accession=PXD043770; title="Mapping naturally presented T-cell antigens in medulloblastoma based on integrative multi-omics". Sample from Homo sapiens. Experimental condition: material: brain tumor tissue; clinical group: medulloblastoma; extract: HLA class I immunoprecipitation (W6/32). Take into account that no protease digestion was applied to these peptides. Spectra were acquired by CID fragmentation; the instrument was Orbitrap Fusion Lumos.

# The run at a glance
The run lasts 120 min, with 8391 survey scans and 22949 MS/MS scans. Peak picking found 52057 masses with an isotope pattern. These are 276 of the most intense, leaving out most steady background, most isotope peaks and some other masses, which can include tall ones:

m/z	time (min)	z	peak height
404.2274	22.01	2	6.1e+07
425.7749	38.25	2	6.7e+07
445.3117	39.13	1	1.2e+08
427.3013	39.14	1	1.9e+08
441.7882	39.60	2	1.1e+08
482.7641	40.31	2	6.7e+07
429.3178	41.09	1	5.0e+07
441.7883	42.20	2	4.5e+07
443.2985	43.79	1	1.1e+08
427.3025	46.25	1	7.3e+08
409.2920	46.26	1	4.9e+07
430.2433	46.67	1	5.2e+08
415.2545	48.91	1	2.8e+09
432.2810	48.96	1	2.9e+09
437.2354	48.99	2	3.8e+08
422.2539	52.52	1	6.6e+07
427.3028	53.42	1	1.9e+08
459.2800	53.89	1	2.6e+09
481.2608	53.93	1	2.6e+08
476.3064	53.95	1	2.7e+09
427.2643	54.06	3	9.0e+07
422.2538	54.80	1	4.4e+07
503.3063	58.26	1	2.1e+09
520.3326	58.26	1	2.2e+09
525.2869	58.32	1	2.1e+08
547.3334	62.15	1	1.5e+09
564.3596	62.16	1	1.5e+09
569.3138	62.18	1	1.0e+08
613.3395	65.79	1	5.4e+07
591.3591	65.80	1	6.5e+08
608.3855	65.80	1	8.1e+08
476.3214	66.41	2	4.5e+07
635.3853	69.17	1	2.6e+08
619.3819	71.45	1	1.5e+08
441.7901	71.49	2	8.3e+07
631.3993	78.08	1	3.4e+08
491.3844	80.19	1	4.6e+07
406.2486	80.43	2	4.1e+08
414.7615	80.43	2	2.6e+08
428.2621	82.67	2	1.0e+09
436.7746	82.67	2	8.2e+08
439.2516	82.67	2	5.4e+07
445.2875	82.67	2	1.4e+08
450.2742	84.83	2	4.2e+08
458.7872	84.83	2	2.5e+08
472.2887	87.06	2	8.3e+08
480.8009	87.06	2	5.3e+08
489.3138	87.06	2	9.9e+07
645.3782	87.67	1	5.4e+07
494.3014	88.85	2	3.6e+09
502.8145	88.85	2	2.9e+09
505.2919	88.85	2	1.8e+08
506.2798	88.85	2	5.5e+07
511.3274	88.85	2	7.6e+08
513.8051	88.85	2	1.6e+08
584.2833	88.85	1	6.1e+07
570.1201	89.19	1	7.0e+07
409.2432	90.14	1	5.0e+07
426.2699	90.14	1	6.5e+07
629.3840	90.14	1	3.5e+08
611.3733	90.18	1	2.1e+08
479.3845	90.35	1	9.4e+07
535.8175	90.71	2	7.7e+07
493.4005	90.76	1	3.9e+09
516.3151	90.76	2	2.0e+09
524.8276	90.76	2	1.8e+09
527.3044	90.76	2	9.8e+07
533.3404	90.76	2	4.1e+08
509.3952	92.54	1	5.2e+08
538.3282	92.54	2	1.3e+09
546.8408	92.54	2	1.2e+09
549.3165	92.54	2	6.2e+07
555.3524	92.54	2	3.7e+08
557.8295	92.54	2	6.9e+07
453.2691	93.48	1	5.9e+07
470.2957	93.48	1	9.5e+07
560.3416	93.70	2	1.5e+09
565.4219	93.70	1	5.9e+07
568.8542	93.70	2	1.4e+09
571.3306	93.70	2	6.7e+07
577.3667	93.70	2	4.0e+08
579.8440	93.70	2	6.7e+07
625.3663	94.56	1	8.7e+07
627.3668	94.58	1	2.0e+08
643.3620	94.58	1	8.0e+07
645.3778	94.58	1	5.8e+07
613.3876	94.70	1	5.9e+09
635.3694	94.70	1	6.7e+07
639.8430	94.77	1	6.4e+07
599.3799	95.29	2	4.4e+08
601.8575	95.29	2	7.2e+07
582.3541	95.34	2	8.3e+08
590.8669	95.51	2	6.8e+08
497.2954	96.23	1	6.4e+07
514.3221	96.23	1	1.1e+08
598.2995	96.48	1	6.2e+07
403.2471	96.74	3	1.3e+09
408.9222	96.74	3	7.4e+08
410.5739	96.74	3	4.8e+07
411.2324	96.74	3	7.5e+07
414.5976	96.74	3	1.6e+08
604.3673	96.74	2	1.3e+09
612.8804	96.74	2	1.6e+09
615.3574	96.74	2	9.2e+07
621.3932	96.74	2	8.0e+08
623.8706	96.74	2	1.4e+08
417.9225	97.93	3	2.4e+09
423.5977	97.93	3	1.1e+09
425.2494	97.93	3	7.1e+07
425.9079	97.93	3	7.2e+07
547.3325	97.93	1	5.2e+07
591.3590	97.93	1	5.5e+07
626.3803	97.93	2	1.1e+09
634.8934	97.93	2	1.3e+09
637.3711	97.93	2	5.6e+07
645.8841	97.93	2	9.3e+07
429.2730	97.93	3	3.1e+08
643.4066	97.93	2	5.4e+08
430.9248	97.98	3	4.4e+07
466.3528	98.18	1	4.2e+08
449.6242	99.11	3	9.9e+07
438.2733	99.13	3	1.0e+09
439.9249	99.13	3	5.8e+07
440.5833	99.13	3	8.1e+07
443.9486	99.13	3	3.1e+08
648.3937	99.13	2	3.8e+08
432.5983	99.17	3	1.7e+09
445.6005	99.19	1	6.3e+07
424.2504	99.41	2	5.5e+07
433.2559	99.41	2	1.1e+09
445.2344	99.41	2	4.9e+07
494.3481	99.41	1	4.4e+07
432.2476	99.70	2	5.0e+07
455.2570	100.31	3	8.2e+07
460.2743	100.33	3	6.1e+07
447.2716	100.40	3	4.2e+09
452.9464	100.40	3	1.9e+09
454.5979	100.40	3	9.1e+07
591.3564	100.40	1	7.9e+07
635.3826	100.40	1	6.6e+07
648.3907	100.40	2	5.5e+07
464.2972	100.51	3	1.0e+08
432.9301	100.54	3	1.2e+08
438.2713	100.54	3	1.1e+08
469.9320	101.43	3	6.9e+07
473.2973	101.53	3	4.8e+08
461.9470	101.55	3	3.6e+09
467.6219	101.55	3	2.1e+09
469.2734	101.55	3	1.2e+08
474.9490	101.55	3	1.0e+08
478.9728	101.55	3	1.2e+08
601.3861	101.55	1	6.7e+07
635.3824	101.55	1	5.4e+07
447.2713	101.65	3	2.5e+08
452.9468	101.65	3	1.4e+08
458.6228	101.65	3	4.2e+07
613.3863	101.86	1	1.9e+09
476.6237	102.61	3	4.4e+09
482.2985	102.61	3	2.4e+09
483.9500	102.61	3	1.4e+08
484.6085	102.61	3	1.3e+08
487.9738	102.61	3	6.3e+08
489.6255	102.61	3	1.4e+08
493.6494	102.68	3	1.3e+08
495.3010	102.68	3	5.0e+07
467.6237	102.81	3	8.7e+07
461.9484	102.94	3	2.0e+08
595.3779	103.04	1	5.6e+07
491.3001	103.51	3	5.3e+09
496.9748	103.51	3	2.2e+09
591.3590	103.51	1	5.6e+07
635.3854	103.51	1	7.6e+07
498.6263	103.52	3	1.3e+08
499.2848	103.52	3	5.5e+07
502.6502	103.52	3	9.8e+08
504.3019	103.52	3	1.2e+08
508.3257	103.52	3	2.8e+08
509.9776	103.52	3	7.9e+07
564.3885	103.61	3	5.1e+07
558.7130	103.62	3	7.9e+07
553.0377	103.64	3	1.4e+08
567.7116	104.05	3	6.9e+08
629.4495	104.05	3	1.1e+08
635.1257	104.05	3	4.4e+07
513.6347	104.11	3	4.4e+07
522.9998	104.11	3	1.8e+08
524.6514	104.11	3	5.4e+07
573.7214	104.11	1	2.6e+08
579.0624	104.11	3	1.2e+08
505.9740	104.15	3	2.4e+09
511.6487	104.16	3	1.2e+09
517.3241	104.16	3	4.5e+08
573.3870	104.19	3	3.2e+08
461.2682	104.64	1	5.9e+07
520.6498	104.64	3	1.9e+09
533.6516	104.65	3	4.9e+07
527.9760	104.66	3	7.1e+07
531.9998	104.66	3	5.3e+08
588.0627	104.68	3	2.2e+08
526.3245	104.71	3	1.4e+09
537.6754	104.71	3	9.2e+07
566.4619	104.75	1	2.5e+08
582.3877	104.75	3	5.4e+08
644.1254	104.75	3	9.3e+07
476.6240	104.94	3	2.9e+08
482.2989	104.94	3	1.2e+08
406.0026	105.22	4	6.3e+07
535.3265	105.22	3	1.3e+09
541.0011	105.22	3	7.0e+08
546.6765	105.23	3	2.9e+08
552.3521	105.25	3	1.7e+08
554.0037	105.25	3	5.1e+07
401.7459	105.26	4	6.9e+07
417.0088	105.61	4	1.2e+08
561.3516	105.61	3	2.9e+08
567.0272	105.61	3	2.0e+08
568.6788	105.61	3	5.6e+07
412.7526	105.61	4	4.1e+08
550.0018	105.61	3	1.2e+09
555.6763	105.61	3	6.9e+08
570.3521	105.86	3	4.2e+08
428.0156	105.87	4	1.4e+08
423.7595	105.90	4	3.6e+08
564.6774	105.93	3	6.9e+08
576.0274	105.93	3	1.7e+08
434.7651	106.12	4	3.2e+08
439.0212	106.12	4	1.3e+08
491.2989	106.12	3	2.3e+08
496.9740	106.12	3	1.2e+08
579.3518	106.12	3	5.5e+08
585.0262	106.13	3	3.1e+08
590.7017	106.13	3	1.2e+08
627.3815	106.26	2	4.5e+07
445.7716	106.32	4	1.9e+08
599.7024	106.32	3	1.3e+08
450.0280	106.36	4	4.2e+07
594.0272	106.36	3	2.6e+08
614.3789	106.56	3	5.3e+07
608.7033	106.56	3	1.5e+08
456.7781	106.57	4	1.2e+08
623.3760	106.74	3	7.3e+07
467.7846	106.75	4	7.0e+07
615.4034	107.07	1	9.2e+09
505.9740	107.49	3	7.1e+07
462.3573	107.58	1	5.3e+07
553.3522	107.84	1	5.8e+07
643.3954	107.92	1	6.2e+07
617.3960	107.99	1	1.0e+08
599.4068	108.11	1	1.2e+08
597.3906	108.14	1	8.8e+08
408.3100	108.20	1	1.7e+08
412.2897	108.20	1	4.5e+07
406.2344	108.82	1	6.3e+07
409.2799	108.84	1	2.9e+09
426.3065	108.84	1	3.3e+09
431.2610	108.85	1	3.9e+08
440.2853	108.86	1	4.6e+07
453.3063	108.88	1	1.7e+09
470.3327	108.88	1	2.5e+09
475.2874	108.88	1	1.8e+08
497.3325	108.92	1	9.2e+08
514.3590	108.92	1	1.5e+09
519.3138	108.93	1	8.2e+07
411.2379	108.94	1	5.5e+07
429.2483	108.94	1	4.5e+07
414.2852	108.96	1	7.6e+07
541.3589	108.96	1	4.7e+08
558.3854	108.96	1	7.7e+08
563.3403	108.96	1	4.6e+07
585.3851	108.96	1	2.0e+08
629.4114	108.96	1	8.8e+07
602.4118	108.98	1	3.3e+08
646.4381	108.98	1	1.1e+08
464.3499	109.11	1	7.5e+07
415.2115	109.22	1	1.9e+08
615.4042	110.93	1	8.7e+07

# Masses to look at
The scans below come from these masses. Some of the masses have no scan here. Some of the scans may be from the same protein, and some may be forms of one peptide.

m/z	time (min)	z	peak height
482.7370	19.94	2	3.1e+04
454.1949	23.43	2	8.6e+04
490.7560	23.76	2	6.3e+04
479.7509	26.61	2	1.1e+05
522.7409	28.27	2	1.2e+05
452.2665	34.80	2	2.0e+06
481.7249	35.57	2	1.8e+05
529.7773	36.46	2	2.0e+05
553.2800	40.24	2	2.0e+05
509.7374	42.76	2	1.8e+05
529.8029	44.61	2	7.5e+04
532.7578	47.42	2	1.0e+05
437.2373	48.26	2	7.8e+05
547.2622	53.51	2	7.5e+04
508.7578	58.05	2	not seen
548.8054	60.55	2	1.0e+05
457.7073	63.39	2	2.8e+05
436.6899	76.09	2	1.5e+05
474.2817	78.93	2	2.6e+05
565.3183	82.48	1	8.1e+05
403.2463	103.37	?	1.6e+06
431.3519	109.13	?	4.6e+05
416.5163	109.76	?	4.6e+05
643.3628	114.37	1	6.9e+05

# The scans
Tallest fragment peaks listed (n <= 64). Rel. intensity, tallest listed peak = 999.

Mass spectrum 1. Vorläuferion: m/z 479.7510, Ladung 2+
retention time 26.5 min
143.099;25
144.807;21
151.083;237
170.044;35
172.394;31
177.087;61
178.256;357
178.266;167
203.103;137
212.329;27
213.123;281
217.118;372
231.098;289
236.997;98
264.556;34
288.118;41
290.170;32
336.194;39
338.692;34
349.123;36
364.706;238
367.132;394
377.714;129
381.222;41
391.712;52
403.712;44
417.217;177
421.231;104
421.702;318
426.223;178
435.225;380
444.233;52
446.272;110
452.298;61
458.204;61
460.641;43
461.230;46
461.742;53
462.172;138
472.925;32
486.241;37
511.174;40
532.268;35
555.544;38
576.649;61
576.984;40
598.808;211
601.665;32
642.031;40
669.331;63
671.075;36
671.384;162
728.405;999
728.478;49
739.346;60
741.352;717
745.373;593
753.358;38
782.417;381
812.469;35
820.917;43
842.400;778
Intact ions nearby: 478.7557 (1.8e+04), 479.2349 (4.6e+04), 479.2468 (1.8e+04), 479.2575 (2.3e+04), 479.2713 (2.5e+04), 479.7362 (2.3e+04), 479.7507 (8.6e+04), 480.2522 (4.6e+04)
Peptide matches:
- TEGPQRISA	99%
Source protein: Msx2-interacting protein (SPEN, Q96T58)
Peak identities:
  177.09 y2
  290.17 y3
  446.27 y4
  671.38 y6
  336.19 y6++
  728.41 y7
  364.71 y7++
  231.10 b2
  288.12 b3
  669.33 b6
  782.42 b7
  391.71 b7++
  435.23 b8++
  426.22 b8-H2O++
  203.10 a2

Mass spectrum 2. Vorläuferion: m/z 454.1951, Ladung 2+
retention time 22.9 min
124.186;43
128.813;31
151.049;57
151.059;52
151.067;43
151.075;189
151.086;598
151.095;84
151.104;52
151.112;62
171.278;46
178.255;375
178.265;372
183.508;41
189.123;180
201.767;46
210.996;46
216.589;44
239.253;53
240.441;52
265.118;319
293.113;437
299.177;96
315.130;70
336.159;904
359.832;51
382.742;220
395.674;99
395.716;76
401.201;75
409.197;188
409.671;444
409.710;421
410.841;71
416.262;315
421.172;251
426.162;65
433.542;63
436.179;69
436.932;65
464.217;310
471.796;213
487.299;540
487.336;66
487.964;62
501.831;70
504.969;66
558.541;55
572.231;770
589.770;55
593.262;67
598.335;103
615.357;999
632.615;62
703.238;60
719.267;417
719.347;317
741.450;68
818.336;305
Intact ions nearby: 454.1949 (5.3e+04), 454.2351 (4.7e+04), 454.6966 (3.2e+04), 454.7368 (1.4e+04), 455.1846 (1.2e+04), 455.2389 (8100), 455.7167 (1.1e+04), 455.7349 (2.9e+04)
Peptide matches:
- GEQEGAM[Oxidation]VA	99%
Source protein: Heterogeneous nuclear ribonucleoprotein D0 (HNRNPD, Q14103)
Peak identities:
  189.12 y2
  336.16 y3
  464.22 y5
  593.26 y6
  315.13 b3
  572.23 b6
  719.27 b7
  818.34 b8
  426.16 b4-H2O
Likely also present: YEQAARVA (2+), giving b2 293.11, y4 416.26, b3 421.17, y5 487.30, y6 615.36, b6 719.35

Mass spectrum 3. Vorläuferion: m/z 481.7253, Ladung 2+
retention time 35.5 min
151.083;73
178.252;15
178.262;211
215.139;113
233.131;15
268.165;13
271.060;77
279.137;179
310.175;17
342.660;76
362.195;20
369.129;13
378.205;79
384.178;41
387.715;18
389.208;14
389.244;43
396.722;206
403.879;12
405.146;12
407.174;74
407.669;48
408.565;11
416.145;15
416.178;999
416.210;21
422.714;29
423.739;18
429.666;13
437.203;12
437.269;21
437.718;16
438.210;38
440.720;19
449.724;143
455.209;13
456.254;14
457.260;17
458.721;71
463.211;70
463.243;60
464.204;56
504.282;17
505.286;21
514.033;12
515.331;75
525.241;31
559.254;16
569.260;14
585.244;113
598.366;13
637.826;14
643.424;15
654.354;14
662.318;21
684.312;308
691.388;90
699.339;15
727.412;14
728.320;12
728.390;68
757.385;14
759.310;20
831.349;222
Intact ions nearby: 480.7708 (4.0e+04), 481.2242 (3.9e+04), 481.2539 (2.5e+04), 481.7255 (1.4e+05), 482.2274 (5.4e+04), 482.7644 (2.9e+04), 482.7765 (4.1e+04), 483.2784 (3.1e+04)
Peptide matches:
- [Gln->pyro-Glu]-QMDRAVM[Oxidation]L	45%
Source protein: Intraflagellar transport protein 140 homolog (IFT140, Q96RY7), if the peptide is right
Peak identities:
  279.14 y2
  378.21 y3
  585.24 b5
  684.31 b6
  342.66 b6++
  831.35 b7
  416.18 b7++
  215.14 y2-CH4SO
  407.17 b7-H2O++
  407.67 b7-NH3++
  449.72 p-CH4SO++

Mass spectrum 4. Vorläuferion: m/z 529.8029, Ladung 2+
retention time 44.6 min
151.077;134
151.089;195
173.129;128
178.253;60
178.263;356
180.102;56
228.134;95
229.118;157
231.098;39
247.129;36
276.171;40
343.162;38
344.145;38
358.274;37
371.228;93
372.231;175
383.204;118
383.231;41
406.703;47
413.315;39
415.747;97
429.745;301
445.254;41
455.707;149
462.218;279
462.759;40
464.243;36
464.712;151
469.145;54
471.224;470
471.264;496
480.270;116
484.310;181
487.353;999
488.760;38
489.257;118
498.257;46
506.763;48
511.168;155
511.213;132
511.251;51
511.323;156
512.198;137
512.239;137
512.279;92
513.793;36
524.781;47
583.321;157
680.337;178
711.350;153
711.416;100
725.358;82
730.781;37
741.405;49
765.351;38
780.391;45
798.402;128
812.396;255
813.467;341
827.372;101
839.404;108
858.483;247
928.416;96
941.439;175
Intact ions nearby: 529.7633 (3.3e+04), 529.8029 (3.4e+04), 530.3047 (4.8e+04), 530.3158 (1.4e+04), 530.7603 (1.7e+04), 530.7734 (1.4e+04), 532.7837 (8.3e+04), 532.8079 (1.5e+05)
Peptide matches:
- SIFKSLHQV	99%
Source protein: Nischarin (NISCH, Q9Y2I1)
Peak identities:
  383.20 y3
  583.32 y5
  711.42 y6
  858.48 y7
  429.75 y7++
  813.47 b7
  471.26 b8++
  228.13 y2-H2O
  229.12 y2-NH3
  173.13 a2
Likely also present: LM[Oxidation]VDHVTEV (2+), giving y2 247.13, b6 711.35, y7 798.40, b7 812.40, b8 941.44

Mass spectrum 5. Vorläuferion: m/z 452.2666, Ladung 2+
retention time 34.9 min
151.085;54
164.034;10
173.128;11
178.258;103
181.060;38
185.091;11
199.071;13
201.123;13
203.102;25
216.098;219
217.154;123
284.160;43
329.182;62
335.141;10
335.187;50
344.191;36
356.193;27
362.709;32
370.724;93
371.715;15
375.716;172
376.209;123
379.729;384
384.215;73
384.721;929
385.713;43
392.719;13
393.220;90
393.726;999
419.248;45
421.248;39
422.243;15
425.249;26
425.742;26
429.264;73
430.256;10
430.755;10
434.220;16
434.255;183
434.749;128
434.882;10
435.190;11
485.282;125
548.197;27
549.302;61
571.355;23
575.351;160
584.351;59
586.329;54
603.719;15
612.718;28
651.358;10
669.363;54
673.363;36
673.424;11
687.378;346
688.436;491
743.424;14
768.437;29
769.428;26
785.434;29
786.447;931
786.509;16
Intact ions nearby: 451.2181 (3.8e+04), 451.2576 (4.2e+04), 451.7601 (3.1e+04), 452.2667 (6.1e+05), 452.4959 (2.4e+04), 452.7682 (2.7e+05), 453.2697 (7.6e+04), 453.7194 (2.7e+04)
Peptide matches:
- SQLRTTVV	99%
Source protein: Protein MTSS 1 (MTSS1, O43312)
Peak identities:
  217.15 y2
  419.25 y4
  575.35 y5
  688.44 y6
  216.10 b2
  329.18 b3
  485.28 b4
  586.33 b5
  687.38 b6
  344.19 b6++
  786.45 b7
  393.73 b7++
  199.07 b2-NH3
  669.36 b6-H2O
  335.19 b6-H2O++
  768.44 b7-H2O
  384.72 b7-H2O++
  173.13 TV-CO internal
  185.09 TT-H2O internal
  201.12 TV internal
  203.10 TT internal

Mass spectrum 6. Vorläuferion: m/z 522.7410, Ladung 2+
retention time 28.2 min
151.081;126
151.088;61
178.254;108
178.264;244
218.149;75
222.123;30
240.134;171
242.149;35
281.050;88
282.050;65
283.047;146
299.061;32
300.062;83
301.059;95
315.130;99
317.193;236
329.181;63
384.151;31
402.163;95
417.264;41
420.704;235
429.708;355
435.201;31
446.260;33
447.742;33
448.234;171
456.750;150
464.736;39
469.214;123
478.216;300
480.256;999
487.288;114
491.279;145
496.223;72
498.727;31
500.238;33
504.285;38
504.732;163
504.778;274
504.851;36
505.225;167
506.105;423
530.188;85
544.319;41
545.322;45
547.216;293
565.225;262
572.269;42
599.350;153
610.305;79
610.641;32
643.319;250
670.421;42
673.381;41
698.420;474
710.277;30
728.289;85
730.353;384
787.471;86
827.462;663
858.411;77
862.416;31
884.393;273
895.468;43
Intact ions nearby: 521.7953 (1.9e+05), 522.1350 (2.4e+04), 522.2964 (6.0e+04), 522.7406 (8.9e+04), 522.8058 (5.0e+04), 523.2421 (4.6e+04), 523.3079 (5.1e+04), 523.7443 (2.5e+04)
Peptide matches:
- GEQSYYRAA	99%
Source protein: Forkhead box protein C1 (FOXC1, Q12948)
Peak identities:
  317.19 y3
  480.26 y4
  643.32 y5
  730.35 y6
  858.41 y7
  429.71 y7++
  315.13 b3
  402.16 b4
  565.23 b5
  728.29 b6
  884.39 b7
  478.22 b8++
  420.70 y7-H2O++
  384.15 b4-H2O
  547.22 b5-H2O
  710.28 b6-H2O
  469.21 b8-H2O++

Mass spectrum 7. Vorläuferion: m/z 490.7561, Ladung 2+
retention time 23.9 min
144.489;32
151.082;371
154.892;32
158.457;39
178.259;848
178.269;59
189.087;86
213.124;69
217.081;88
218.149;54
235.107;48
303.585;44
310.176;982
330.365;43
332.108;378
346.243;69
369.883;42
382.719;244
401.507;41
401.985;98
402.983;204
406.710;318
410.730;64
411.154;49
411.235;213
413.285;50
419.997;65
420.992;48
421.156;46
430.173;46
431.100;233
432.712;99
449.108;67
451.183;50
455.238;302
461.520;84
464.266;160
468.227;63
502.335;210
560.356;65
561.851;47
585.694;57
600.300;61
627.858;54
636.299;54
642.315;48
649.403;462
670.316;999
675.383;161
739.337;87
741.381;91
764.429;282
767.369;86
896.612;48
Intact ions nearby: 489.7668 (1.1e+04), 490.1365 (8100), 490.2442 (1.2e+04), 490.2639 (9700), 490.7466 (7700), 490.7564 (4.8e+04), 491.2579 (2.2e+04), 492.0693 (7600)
Peptide matches:
- SEDFGVKKA	99%
Source protein: Ankyrin repeat domain-containing protein 10 (ANKRD10, Q9NXR5)
Peak identities:
  218.15 y2
  346.24 y3
  502.34 y5
  649.40 y6
  764.43 y7
  382.72 y7++
  217.08 b2
  332.11 b3
  189.09 a2
  413.29 GVKK internal

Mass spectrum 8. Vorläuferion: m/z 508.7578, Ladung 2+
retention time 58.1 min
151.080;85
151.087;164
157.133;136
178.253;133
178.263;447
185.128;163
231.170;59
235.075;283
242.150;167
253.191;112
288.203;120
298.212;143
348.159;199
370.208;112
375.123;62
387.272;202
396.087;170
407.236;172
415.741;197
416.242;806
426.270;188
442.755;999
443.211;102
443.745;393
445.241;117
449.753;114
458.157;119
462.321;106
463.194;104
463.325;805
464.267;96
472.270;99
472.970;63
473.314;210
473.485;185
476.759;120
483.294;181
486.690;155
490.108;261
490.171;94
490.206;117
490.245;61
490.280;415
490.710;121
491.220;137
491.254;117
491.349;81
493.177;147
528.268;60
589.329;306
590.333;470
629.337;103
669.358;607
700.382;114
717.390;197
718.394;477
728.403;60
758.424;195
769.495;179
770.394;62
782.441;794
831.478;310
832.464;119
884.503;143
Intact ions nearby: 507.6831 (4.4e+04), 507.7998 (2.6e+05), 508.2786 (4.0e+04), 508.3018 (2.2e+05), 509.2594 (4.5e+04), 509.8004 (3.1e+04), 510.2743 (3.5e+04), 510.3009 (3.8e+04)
Peptide matches:
- SM[Oxidation]LGEITHL	98%
Source protein: Protein MTSS 1 (MTSS1, O43312)
Peak identities:
  370.21 y3
  483.29 y4
  242.15 y4++
  669.36 y6
  782.44 y7
  235.08 b2
  348.16 b3
  443.21 b8++
  476.76 p-CH4SO++
Likely also present: ALLQSDVRL (2+), giving b2 185.13, y2 288.20, b3 298.21, y3 387.27, b4 426.27, y5 589.33, y6 717.39

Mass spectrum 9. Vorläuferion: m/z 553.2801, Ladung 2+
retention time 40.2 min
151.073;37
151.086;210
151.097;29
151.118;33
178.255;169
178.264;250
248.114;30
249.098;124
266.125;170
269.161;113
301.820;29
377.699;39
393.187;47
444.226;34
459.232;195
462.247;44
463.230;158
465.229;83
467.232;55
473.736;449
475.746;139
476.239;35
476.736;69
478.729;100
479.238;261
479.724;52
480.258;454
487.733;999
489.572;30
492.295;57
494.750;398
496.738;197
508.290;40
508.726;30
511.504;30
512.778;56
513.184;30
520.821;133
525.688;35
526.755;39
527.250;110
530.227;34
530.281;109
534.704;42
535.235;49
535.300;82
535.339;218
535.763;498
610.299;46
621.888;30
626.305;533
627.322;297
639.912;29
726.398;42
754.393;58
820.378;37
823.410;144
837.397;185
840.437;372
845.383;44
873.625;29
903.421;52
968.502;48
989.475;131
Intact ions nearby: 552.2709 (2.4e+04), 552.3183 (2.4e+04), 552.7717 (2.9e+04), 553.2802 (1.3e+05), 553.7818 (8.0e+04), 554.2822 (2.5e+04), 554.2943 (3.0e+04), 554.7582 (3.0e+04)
Peptide matches:
- HQNVFPNHI	99%
Source protein: Ankyrin repeat domain-containing protein 10 (ANKRD10, Q9NXR5)
Peak identities:
  269.16 y2
  480.26 y4
  627.32 y5
  726.40 y6
  840.44 y7
  968.50 y8
  266.13 b2
  479.24 b4
  626.31 b5
  837.40 b7
  487.73 b8++
  462.25 y4-H2O
  463.23 y4-NH3
  610.30 y5-NH3
  823.41 y7-NH3
  476.24 y8-NH3++
  248.11 b2-H2O
  249.10 b2-NH3
  820.38 b7-NH3
  478.73 b8-H2O++

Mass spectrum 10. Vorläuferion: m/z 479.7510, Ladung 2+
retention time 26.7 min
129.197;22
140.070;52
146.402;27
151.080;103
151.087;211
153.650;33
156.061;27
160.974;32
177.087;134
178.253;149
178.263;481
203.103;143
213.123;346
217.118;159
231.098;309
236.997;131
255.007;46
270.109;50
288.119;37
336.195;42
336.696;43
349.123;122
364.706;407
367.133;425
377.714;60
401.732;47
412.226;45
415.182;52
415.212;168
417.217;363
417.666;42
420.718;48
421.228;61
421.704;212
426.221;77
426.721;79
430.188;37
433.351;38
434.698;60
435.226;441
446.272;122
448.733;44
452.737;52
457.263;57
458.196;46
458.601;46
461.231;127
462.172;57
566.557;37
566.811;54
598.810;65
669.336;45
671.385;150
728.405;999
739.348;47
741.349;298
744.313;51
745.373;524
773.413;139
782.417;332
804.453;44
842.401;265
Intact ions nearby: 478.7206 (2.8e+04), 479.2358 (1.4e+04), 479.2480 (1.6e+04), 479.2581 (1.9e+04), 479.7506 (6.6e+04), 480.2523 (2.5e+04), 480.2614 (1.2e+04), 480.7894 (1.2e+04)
Same precursor as scan 1 and at about the same time. Recurring here: scan 1's b7, b8++, y2, y4, y6, y6++, y7 and y7++.
Peptide matches:
- TEGPQRISA	99%
Source protein: Msx2-interacting protein (SPEN, Q96T58)
Peak identities:
  177.09 y2
  446.27 y4
  671.39 y6
  336.20 y6++
  728.41 y7
  364.71 y7++
  231.10 b2
  288.12 b3
  669.34 b6
  782.42 b7
  435.23 b8++
  420.72 y8-NH3++
  270.11 b3-H2O
  426.22 b8-H2O++
  203.10 a2
  426.72 b8-H2O++ M+1

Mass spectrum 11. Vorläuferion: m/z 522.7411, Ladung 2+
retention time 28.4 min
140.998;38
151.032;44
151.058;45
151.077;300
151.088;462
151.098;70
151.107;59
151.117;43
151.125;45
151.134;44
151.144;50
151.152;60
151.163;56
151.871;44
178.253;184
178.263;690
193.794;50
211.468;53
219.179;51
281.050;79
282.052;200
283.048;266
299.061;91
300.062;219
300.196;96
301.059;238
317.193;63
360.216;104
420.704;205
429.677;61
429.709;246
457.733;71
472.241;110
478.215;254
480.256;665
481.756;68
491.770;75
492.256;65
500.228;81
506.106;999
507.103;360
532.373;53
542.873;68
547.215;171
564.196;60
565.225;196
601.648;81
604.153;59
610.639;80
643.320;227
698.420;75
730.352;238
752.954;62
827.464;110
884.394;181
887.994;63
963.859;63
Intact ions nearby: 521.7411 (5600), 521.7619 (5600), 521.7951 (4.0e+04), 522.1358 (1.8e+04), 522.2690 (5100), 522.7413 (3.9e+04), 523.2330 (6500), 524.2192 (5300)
The same precursor as scan 6 and at about the same time. Shared peaks include that scan's b5, b7, b8++, y3, y4, y5, y6 and y7++.
Peptide matches:
- GEQSYYRAA	99%
Source protein: Forkhead box protein C1 (FOXC1, Q12948)
Peak identities:
  317.19 y3
  480.26 y4
  643.32 y5
  730.35 y6
  429.71 y7++
  565.23 b5
  884.39 b7
  478.22 b8++
  420.70 y7-H2O++
  547.22 b5-H2O

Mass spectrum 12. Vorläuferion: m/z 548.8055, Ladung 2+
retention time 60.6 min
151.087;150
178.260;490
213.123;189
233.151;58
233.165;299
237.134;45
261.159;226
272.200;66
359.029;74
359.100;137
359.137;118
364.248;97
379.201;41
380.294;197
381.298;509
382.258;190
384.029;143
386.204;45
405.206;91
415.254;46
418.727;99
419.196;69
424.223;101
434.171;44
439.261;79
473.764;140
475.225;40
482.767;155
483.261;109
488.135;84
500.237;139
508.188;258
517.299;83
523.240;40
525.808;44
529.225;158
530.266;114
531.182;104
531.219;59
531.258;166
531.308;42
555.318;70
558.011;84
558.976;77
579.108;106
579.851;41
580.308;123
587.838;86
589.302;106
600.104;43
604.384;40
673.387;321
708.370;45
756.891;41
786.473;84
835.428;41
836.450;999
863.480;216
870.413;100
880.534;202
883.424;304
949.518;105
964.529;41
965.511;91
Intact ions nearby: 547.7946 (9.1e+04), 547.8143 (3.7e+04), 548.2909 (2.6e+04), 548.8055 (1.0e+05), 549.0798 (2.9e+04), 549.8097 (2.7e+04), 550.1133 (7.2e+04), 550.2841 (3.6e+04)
Peptide matches:
- FLYGVQEKL	99%
Source protein: Apoptosis-stimulating of p53 protein 1 (PPP1R13B, Q96KQ4)
Peak identities:
  517.30 y4
  673.39 y6
  836.45 y7
  418.73 y7++
  949.52 y8
  261.16 b2
  424.22 b3
  580.31 b5
  708.37 b6
  965.51 b8
  483.26 b8++
  233.17 a2
  386.20 QEK internal

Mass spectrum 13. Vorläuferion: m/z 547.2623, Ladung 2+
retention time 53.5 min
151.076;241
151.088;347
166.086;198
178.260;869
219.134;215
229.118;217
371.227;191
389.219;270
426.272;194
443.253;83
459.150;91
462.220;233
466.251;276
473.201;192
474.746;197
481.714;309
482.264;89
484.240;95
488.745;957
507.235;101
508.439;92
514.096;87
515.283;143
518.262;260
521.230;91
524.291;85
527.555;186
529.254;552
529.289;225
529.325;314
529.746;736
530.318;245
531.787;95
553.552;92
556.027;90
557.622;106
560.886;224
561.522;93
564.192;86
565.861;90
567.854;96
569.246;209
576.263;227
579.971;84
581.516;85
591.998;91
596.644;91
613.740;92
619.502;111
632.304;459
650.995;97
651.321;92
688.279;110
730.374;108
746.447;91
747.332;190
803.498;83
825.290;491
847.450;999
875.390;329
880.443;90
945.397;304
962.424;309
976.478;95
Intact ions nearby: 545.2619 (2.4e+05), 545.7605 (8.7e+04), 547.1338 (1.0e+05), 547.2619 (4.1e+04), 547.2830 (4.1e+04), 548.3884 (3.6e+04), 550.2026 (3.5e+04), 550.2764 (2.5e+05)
Peptide matches:
- FLQENDQSL	99%
Source protein: Nucleolar complex protein 2 homolog (NOC2L, Q9Y3T9)
Peak identities:
  219.13 y2
  462.22 y4
  576.26 y5
  389.22 b3
  518.26 b4
  632.30 b5
  747.33 b6
  875.39 b7
  962.42 b8
  688.28 y6-NH3
  945.40 b8-NH3

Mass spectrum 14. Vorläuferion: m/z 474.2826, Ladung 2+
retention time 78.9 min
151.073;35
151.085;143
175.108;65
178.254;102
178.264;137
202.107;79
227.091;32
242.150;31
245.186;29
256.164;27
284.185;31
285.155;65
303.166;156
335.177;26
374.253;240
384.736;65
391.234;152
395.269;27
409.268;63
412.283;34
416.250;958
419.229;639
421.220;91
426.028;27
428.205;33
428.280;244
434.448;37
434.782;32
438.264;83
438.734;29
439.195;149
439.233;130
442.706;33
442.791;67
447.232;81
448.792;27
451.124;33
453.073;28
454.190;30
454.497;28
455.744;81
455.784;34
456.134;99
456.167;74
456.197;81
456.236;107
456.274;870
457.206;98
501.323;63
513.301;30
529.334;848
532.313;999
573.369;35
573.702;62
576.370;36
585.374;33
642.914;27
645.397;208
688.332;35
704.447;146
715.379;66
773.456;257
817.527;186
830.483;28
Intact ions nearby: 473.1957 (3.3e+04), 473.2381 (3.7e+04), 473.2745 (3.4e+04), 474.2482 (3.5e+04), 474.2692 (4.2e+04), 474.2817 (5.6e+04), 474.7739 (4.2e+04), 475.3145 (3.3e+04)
Peptide matches:
- AIAYILQGV	99%
Source protein: STE20-related kinase adapter protein alpha (STRADA, Q7RTN6)
Peak identities:
  175.11 y2
  303.17 y3
  416.25 y4
  529.33 y5
  256.16 b3
  419.23 b4
  532.31 b5
  645.40 b6
  773.46 b7
  830.48 b8
  285.16 y3-H2O
  391.23 a4
  242.15 LQ internal

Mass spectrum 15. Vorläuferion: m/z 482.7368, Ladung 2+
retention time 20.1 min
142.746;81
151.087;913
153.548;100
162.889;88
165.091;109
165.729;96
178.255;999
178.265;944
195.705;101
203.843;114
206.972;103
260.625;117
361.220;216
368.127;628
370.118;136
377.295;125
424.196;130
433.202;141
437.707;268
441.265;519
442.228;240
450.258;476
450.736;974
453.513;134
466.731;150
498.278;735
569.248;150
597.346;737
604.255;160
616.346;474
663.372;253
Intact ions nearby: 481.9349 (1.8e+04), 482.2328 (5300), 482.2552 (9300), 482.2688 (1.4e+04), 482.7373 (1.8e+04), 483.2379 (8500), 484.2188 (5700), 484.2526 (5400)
Peptide matches:
- M[Oxidation]GYVHRSV	90%
Source protein: STE20-related kinase adapter protein alpha (STRADA, Q7RTN6)
Peak identities:
  361.22 y3
  498.28 y4
  597.35 y5
  368.13 b3
  604.26 b5
  424.20 b7++
  450.74 p-CH4SO++

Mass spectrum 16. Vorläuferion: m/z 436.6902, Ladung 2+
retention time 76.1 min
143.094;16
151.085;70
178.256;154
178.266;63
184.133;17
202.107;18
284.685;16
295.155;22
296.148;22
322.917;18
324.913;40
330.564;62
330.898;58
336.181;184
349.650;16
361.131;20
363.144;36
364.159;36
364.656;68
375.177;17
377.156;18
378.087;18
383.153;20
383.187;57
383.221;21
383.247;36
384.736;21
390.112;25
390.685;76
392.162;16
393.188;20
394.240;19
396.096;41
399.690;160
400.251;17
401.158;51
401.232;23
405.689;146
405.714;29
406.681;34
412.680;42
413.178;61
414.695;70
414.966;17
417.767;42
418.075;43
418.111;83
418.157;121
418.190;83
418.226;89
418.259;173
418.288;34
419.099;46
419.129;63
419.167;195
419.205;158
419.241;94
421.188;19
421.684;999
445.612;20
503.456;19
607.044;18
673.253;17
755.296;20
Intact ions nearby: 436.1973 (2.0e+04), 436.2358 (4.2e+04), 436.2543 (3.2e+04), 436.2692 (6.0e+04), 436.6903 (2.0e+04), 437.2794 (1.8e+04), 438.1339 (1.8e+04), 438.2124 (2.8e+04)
Peptide matches: unassigned

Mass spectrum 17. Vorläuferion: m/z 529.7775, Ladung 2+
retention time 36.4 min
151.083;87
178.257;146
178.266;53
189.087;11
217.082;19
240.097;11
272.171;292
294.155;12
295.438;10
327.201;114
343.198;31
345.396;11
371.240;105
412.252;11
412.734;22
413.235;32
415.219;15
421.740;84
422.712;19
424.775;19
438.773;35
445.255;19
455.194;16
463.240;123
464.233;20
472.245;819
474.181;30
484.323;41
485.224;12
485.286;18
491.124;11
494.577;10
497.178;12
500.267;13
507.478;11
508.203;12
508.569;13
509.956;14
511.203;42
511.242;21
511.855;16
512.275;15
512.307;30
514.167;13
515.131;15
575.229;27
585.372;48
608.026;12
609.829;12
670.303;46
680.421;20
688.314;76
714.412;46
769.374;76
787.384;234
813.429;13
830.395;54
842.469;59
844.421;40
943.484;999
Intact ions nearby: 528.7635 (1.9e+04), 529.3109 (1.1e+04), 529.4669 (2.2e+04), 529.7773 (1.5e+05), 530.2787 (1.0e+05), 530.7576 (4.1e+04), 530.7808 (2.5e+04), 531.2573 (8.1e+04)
Peptide matches:
- SEQETLVRP	99%
Source protein: E3 ubiquitin-protein ligase Mdm2 (MDM2, Q00987)
Peak identities:
  272.17 y2
  371.24 y3
  484.32 y4
  585.37 y5
  714.41 y6
  842.47 y7
  421.74 y7++
  217.08 b2
  474.18 b4
  575.23 b5
  688.31 b6
  787.38 b7
  943.48 b8
  472.25 b8++
  412.73 y7-H2O++
  670.30 b6-H2O
  769.37 b7-H2O
  463.24 b8-H2O++
  189.09 a2

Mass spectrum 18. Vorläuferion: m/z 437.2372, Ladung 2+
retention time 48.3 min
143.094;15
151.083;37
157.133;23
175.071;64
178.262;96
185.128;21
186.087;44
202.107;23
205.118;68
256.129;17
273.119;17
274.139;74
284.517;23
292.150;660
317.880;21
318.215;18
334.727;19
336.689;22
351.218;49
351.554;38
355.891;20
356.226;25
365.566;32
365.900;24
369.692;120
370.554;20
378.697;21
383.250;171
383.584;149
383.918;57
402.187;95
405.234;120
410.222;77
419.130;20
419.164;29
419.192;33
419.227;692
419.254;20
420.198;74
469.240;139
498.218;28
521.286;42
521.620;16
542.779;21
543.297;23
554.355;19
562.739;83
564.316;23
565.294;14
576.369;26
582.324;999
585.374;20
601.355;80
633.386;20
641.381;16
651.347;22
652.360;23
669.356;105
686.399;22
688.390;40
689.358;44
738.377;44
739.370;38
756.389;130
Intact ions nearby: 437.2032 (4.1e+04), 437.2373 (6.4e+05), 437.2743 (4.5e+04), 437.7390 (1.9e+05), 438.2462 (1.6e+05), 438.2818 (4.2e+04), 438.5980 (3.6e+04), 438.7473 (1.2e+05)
Peptide matches:
- NASPVISSV	99%
Source protein: Msx2-interacting protein (SPEN, Q96T58)
Peak identities:
  205.12 y2
  292.15 y3
  405.23 y4
  601.36 y6
  688.39 y7
  186.09 b2
  273.12 b3
  469.24 b5
  582.32 b6
  669.36 b7
  756.39 b8
  274.14 y3-H2O
  564.32 b6-H2O
  565.29 b6-NH3
  651.35 b7-H2O
  738.38 b8-H2O
  175.07 SS internal
  256.13 ASP internal

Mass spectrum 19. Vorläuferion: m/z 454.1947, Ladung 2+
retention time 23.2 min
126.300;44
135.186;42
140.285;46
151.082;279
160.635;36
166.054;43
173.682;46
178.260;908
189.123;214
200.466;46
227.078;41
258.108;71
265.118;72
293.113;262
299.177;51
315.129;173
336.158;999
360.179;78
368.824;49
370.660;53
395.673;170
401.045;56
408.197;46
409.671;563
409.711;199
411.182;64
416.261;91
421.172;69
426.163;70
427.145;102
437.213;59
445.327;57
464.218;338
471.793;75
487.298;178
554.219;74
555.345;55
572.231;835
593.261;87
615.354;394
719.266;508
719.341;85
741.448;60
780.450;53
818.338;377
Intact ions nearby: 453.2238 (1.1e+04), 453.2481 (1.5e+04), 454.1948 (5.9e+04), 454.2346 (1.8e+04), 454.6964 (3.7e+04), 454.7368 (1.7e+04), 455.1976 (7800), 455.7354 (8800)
Same precursor as scan 2 and at about the same time. The peaks in common include that scan's b3, b6, b7, b8, y2, y3, y5 and y6.
Peptide matches:
- GEQEGAM[Oxidation]VA	99%
Source protein: Heterogeneous nuclear ribonucleoprotein D0 (HNRNPD, Q14103)
Peak identities:
  189.12 y2
  336.16 y3
  464.22 y5
  593.26 y6
  315.13 b3
  572.23 b6
  719.27 b7
  818.34 b8
  426.16 b4-H2O
  427.15 b4-NH3
  554.22 b6-H2O
  258.11 EQ internal
Likely also present: YEQAARVA (2+), giving b2 293.11, y4 416.26, b3 421.17, y5 487.30, y6 615.35

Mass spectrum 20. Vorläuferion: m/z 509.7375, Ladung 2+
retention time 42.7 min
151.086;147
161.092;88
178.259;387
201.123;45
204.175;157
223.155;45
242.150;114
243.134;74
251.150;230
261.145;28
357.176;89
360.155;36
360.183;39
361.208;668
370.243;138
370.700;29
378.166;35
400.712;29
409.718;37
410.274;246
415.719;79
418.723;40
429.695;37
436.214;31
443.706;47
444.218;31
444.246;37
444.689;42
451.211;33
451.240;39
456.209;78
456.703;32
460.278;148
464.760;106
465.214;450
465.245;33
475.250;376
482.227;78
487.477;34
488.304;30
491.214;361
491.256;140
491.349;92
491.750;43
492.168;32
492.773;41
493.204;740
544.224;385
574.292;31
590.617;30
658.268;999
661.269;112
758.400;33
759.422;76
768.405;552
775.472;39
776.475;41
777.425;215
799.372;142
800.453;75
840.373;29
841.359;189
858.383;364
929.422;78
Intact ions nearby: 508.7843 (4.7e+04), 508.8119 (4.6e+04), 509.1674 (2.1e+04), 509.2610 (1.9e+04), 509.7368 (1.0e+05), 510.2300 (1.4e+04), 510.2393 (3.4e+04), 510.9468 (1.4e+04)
Peptide matches:
- AEDDLNTVAA	90%
Source protein: Mitochondrial import inner membrane translocase subunit Tim23B (TIMM23B, Q5SRD1) (or a close relative)
Peak identities:
  161.09 y2
  361.21 y4
  475.25 y5
  544.22 b5
  658.27 b6
  858.38 b8
  929.42 b9
  242.15 y3-H2O
  840.37 b8-H2O
  841.36 b8-NH3

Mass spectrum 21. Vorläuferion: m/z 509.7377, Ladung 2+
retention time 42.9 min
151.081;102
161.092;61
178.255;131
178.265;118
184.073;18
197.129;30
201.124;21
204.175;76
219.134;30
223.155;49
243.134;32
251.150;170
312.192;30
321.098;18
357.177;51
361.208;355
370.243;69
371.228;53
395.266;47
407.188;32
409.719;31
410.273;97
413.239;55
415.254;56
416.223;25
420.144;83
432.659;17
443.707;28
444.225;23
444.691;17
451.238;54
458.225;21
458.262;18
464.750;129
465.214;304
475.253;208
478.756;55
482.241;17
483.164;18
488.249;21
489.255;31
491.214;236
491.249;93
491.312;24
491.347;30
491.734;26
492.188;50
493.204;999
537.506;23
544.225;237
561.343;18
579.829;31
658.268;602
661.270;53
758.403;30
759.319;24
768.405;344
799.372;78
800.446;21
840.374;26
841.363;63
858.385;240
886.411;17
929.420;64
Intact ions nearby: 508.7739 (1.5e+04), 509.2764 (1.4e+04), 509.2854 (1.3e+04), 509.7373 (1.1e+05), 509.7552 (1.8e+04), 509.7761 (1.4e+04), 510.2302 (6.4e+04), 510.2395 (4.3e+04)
Same precursor as scan 20 and at about the same time. Recurring here: scan 20's b5, b6, b8, b9, y2, y4 and y5.
Peptide matches:
- AEDDLNTVAA	99%
Source protein: Mitochondrial import inner membrane translocase subunit Tim23B (TIMM23B, Q5SRD1) (or a close relative)
Peak identities:
  161.09 y2
  361.21 y4
  475.25 y5
  544.23 b5
  658.27 b6
  759.32 b7
  858.39 b8
  929.42 b9
  458.23 y5-NH3
  840.37 b8-H2O
  841.36 b8-NH3

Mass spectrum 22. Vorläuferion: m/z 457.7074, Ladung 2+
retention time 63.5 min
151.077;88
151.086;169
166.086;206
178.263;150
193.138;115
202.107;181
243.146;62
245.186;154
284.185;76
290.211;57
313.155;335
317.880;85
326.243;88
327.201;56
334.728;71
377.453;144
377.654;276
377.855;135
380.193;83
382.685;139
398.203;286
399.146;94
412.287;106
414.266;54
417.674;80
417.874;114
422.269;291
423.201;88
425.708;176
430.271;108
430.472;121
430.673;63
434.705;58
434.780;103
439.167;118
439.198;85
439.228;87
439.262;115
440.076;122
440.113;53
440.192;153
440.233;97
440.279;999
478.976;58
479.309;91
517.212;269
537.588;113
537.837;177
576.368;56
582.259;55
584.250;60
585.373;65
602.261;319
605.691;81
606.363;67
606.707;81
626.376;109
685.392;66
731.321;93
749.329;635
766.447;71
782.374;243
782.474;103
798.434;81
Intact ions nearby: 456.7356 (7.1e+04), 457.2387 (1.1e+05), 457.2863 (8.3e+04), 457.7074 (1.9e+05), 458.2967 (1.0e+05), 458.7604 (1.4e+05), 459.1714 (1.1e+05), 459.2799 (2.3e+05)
Peptide matches:
- AAGPTGM[Oxidation]FF	90%
Source protein: DNA-directed RNA polymerase II subunit RPB1 (POLR2A, P24928)
Peak identities:
  166.09 y1
  313.16 y2
  517.21 y4
  398.20 b5
  602.26 b7
  749.33 b8
  380.19 b5-H2O
  584.25 b7-H2O
  731.32 b8-H2O
  425.71 p-CH4SO++

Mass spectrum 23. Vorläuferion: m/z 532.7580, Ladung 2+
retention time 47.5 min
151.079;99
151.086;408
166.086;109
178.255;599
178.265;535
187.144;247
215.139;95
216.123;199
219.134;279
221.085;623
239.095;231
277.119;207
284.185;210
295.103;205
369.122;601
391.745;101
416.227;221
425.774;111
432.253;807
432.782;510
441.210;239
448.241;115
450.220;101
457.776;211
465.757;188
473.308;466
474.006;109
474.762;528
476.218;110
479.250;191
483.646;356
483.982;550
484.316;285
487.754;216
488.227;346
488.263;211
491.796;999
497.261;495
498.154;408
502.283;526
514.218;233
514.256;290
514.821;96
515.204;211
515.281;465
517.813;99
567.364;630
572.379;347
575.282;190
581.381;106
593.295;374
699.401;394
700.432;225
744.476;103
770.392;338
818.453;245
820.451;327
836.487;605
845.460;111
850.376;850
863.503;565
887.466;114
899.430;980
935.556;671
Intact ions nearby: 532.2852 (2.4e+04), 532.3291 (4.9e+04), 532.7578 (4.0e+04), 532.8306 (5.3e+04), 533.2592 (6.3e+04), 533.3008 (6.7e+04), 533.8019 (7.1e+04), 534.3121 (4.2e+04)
Peptide matches:
- TIM[Oxidation]AHVTEF	90%
Source protein: E3 SUMO-protein ligase ZNF451 (ZNF451, Q9Y4E5)
Peak identities:
  166.09 y1
  850.38 y7
  215.14 b2
  770.39 b7
  899.43 b8
  450.22 b8++
  277.12 y2-H2O
  441.21 b8-H2O++
  187.14 a2
Likely also present: KVFKLQTSL (2+), giving y2 219.13, y4 448.24, b6 744.48, y7 836.49, y8 935.56

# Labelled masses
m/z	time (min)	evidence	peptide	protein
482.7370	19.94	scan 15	M[Oxidation]GYVHRSV	STRADA
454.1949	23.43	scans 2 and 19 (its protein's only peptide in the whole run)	GEQEGAM[Oxidation]VA	HNRNPD (rests on one peptide)
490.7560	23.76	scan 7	SEDFGVKKA	ANKRD10
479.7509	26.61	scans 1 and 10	TEGPQRISA	SPEN
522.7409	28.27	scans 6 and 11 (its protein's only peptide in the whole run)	GEQSYYRAA	FOXC1 (rests on one peptide)
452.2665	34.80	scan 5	SQLRTTVV	MTSS1
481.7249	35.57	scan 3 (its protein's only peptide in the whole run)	[Gln->pyro-Glu]-QMDRAVM[Oxidation]L (only a guess)	IFT140, if the peptide is right (rests on one peptide)
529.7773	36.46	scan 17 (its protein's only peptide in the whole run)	SEQETLVRP	MDM2 (rests on one peptide)
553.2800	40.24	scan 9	HQNVFPNHI	ANKRD10
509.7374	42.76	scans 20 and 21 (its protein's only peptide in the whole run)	AEDDLNTVAA	TIMM23B (or a close relative) (rests on one peptide)
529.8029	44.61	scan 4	SIFKSLHQV	NISCH
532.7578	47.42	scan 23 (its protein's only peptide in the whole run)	TIM[Oxidation]AHVTEF	ZNF451 (rests on one peptide)
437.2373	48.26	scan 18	NASPVISSV	SPEN
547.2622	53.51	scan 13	FLQENDQSL	NOC2L
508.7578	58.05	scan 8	SM[Oxidation]LGEITHL	MTSS1
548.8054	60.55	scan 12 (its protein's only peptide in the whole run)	FLYGVQEKL	PPP1R13B (rests on one peptide)
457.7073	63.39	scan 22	AAGPTGM[Oxidation]FF	POLR2A
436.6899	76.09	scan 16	unassigned	-
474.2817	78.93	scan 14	AIAYILQGV	STRADA
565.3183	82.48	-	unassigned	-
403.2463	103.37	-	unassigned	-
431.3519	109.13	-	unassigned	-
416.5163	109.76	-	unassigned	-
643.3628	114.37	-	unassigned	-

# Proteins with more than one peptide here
- Scans 1, 10 and 18: 2 peptides of Msx2-interacting protein (SPEN, Q96T58). These scans cover residues 2824-2832 and 2894-2902 of its 3664 residues.
- Scans 5 and 8: 2 peptides of Protein MTSS 1 (MTSS1, O43312). These scans cover residues 42-49 and 211-219 of its 755 residues.
- Scans 7 and 9: 2 peptides of Ankyrin repeat domain-containing protein 10 (ANKRD10, Q9NXR5). These scans cover residues 198-206 and 219-227 of its 420 residues.
- Scans 14 and 15: 2 peptides of STE20-related kinase adapter protein alpha (STRADA, Q7RTN6). These scans cover residues 171-179 and 189-196 of its 431 residues.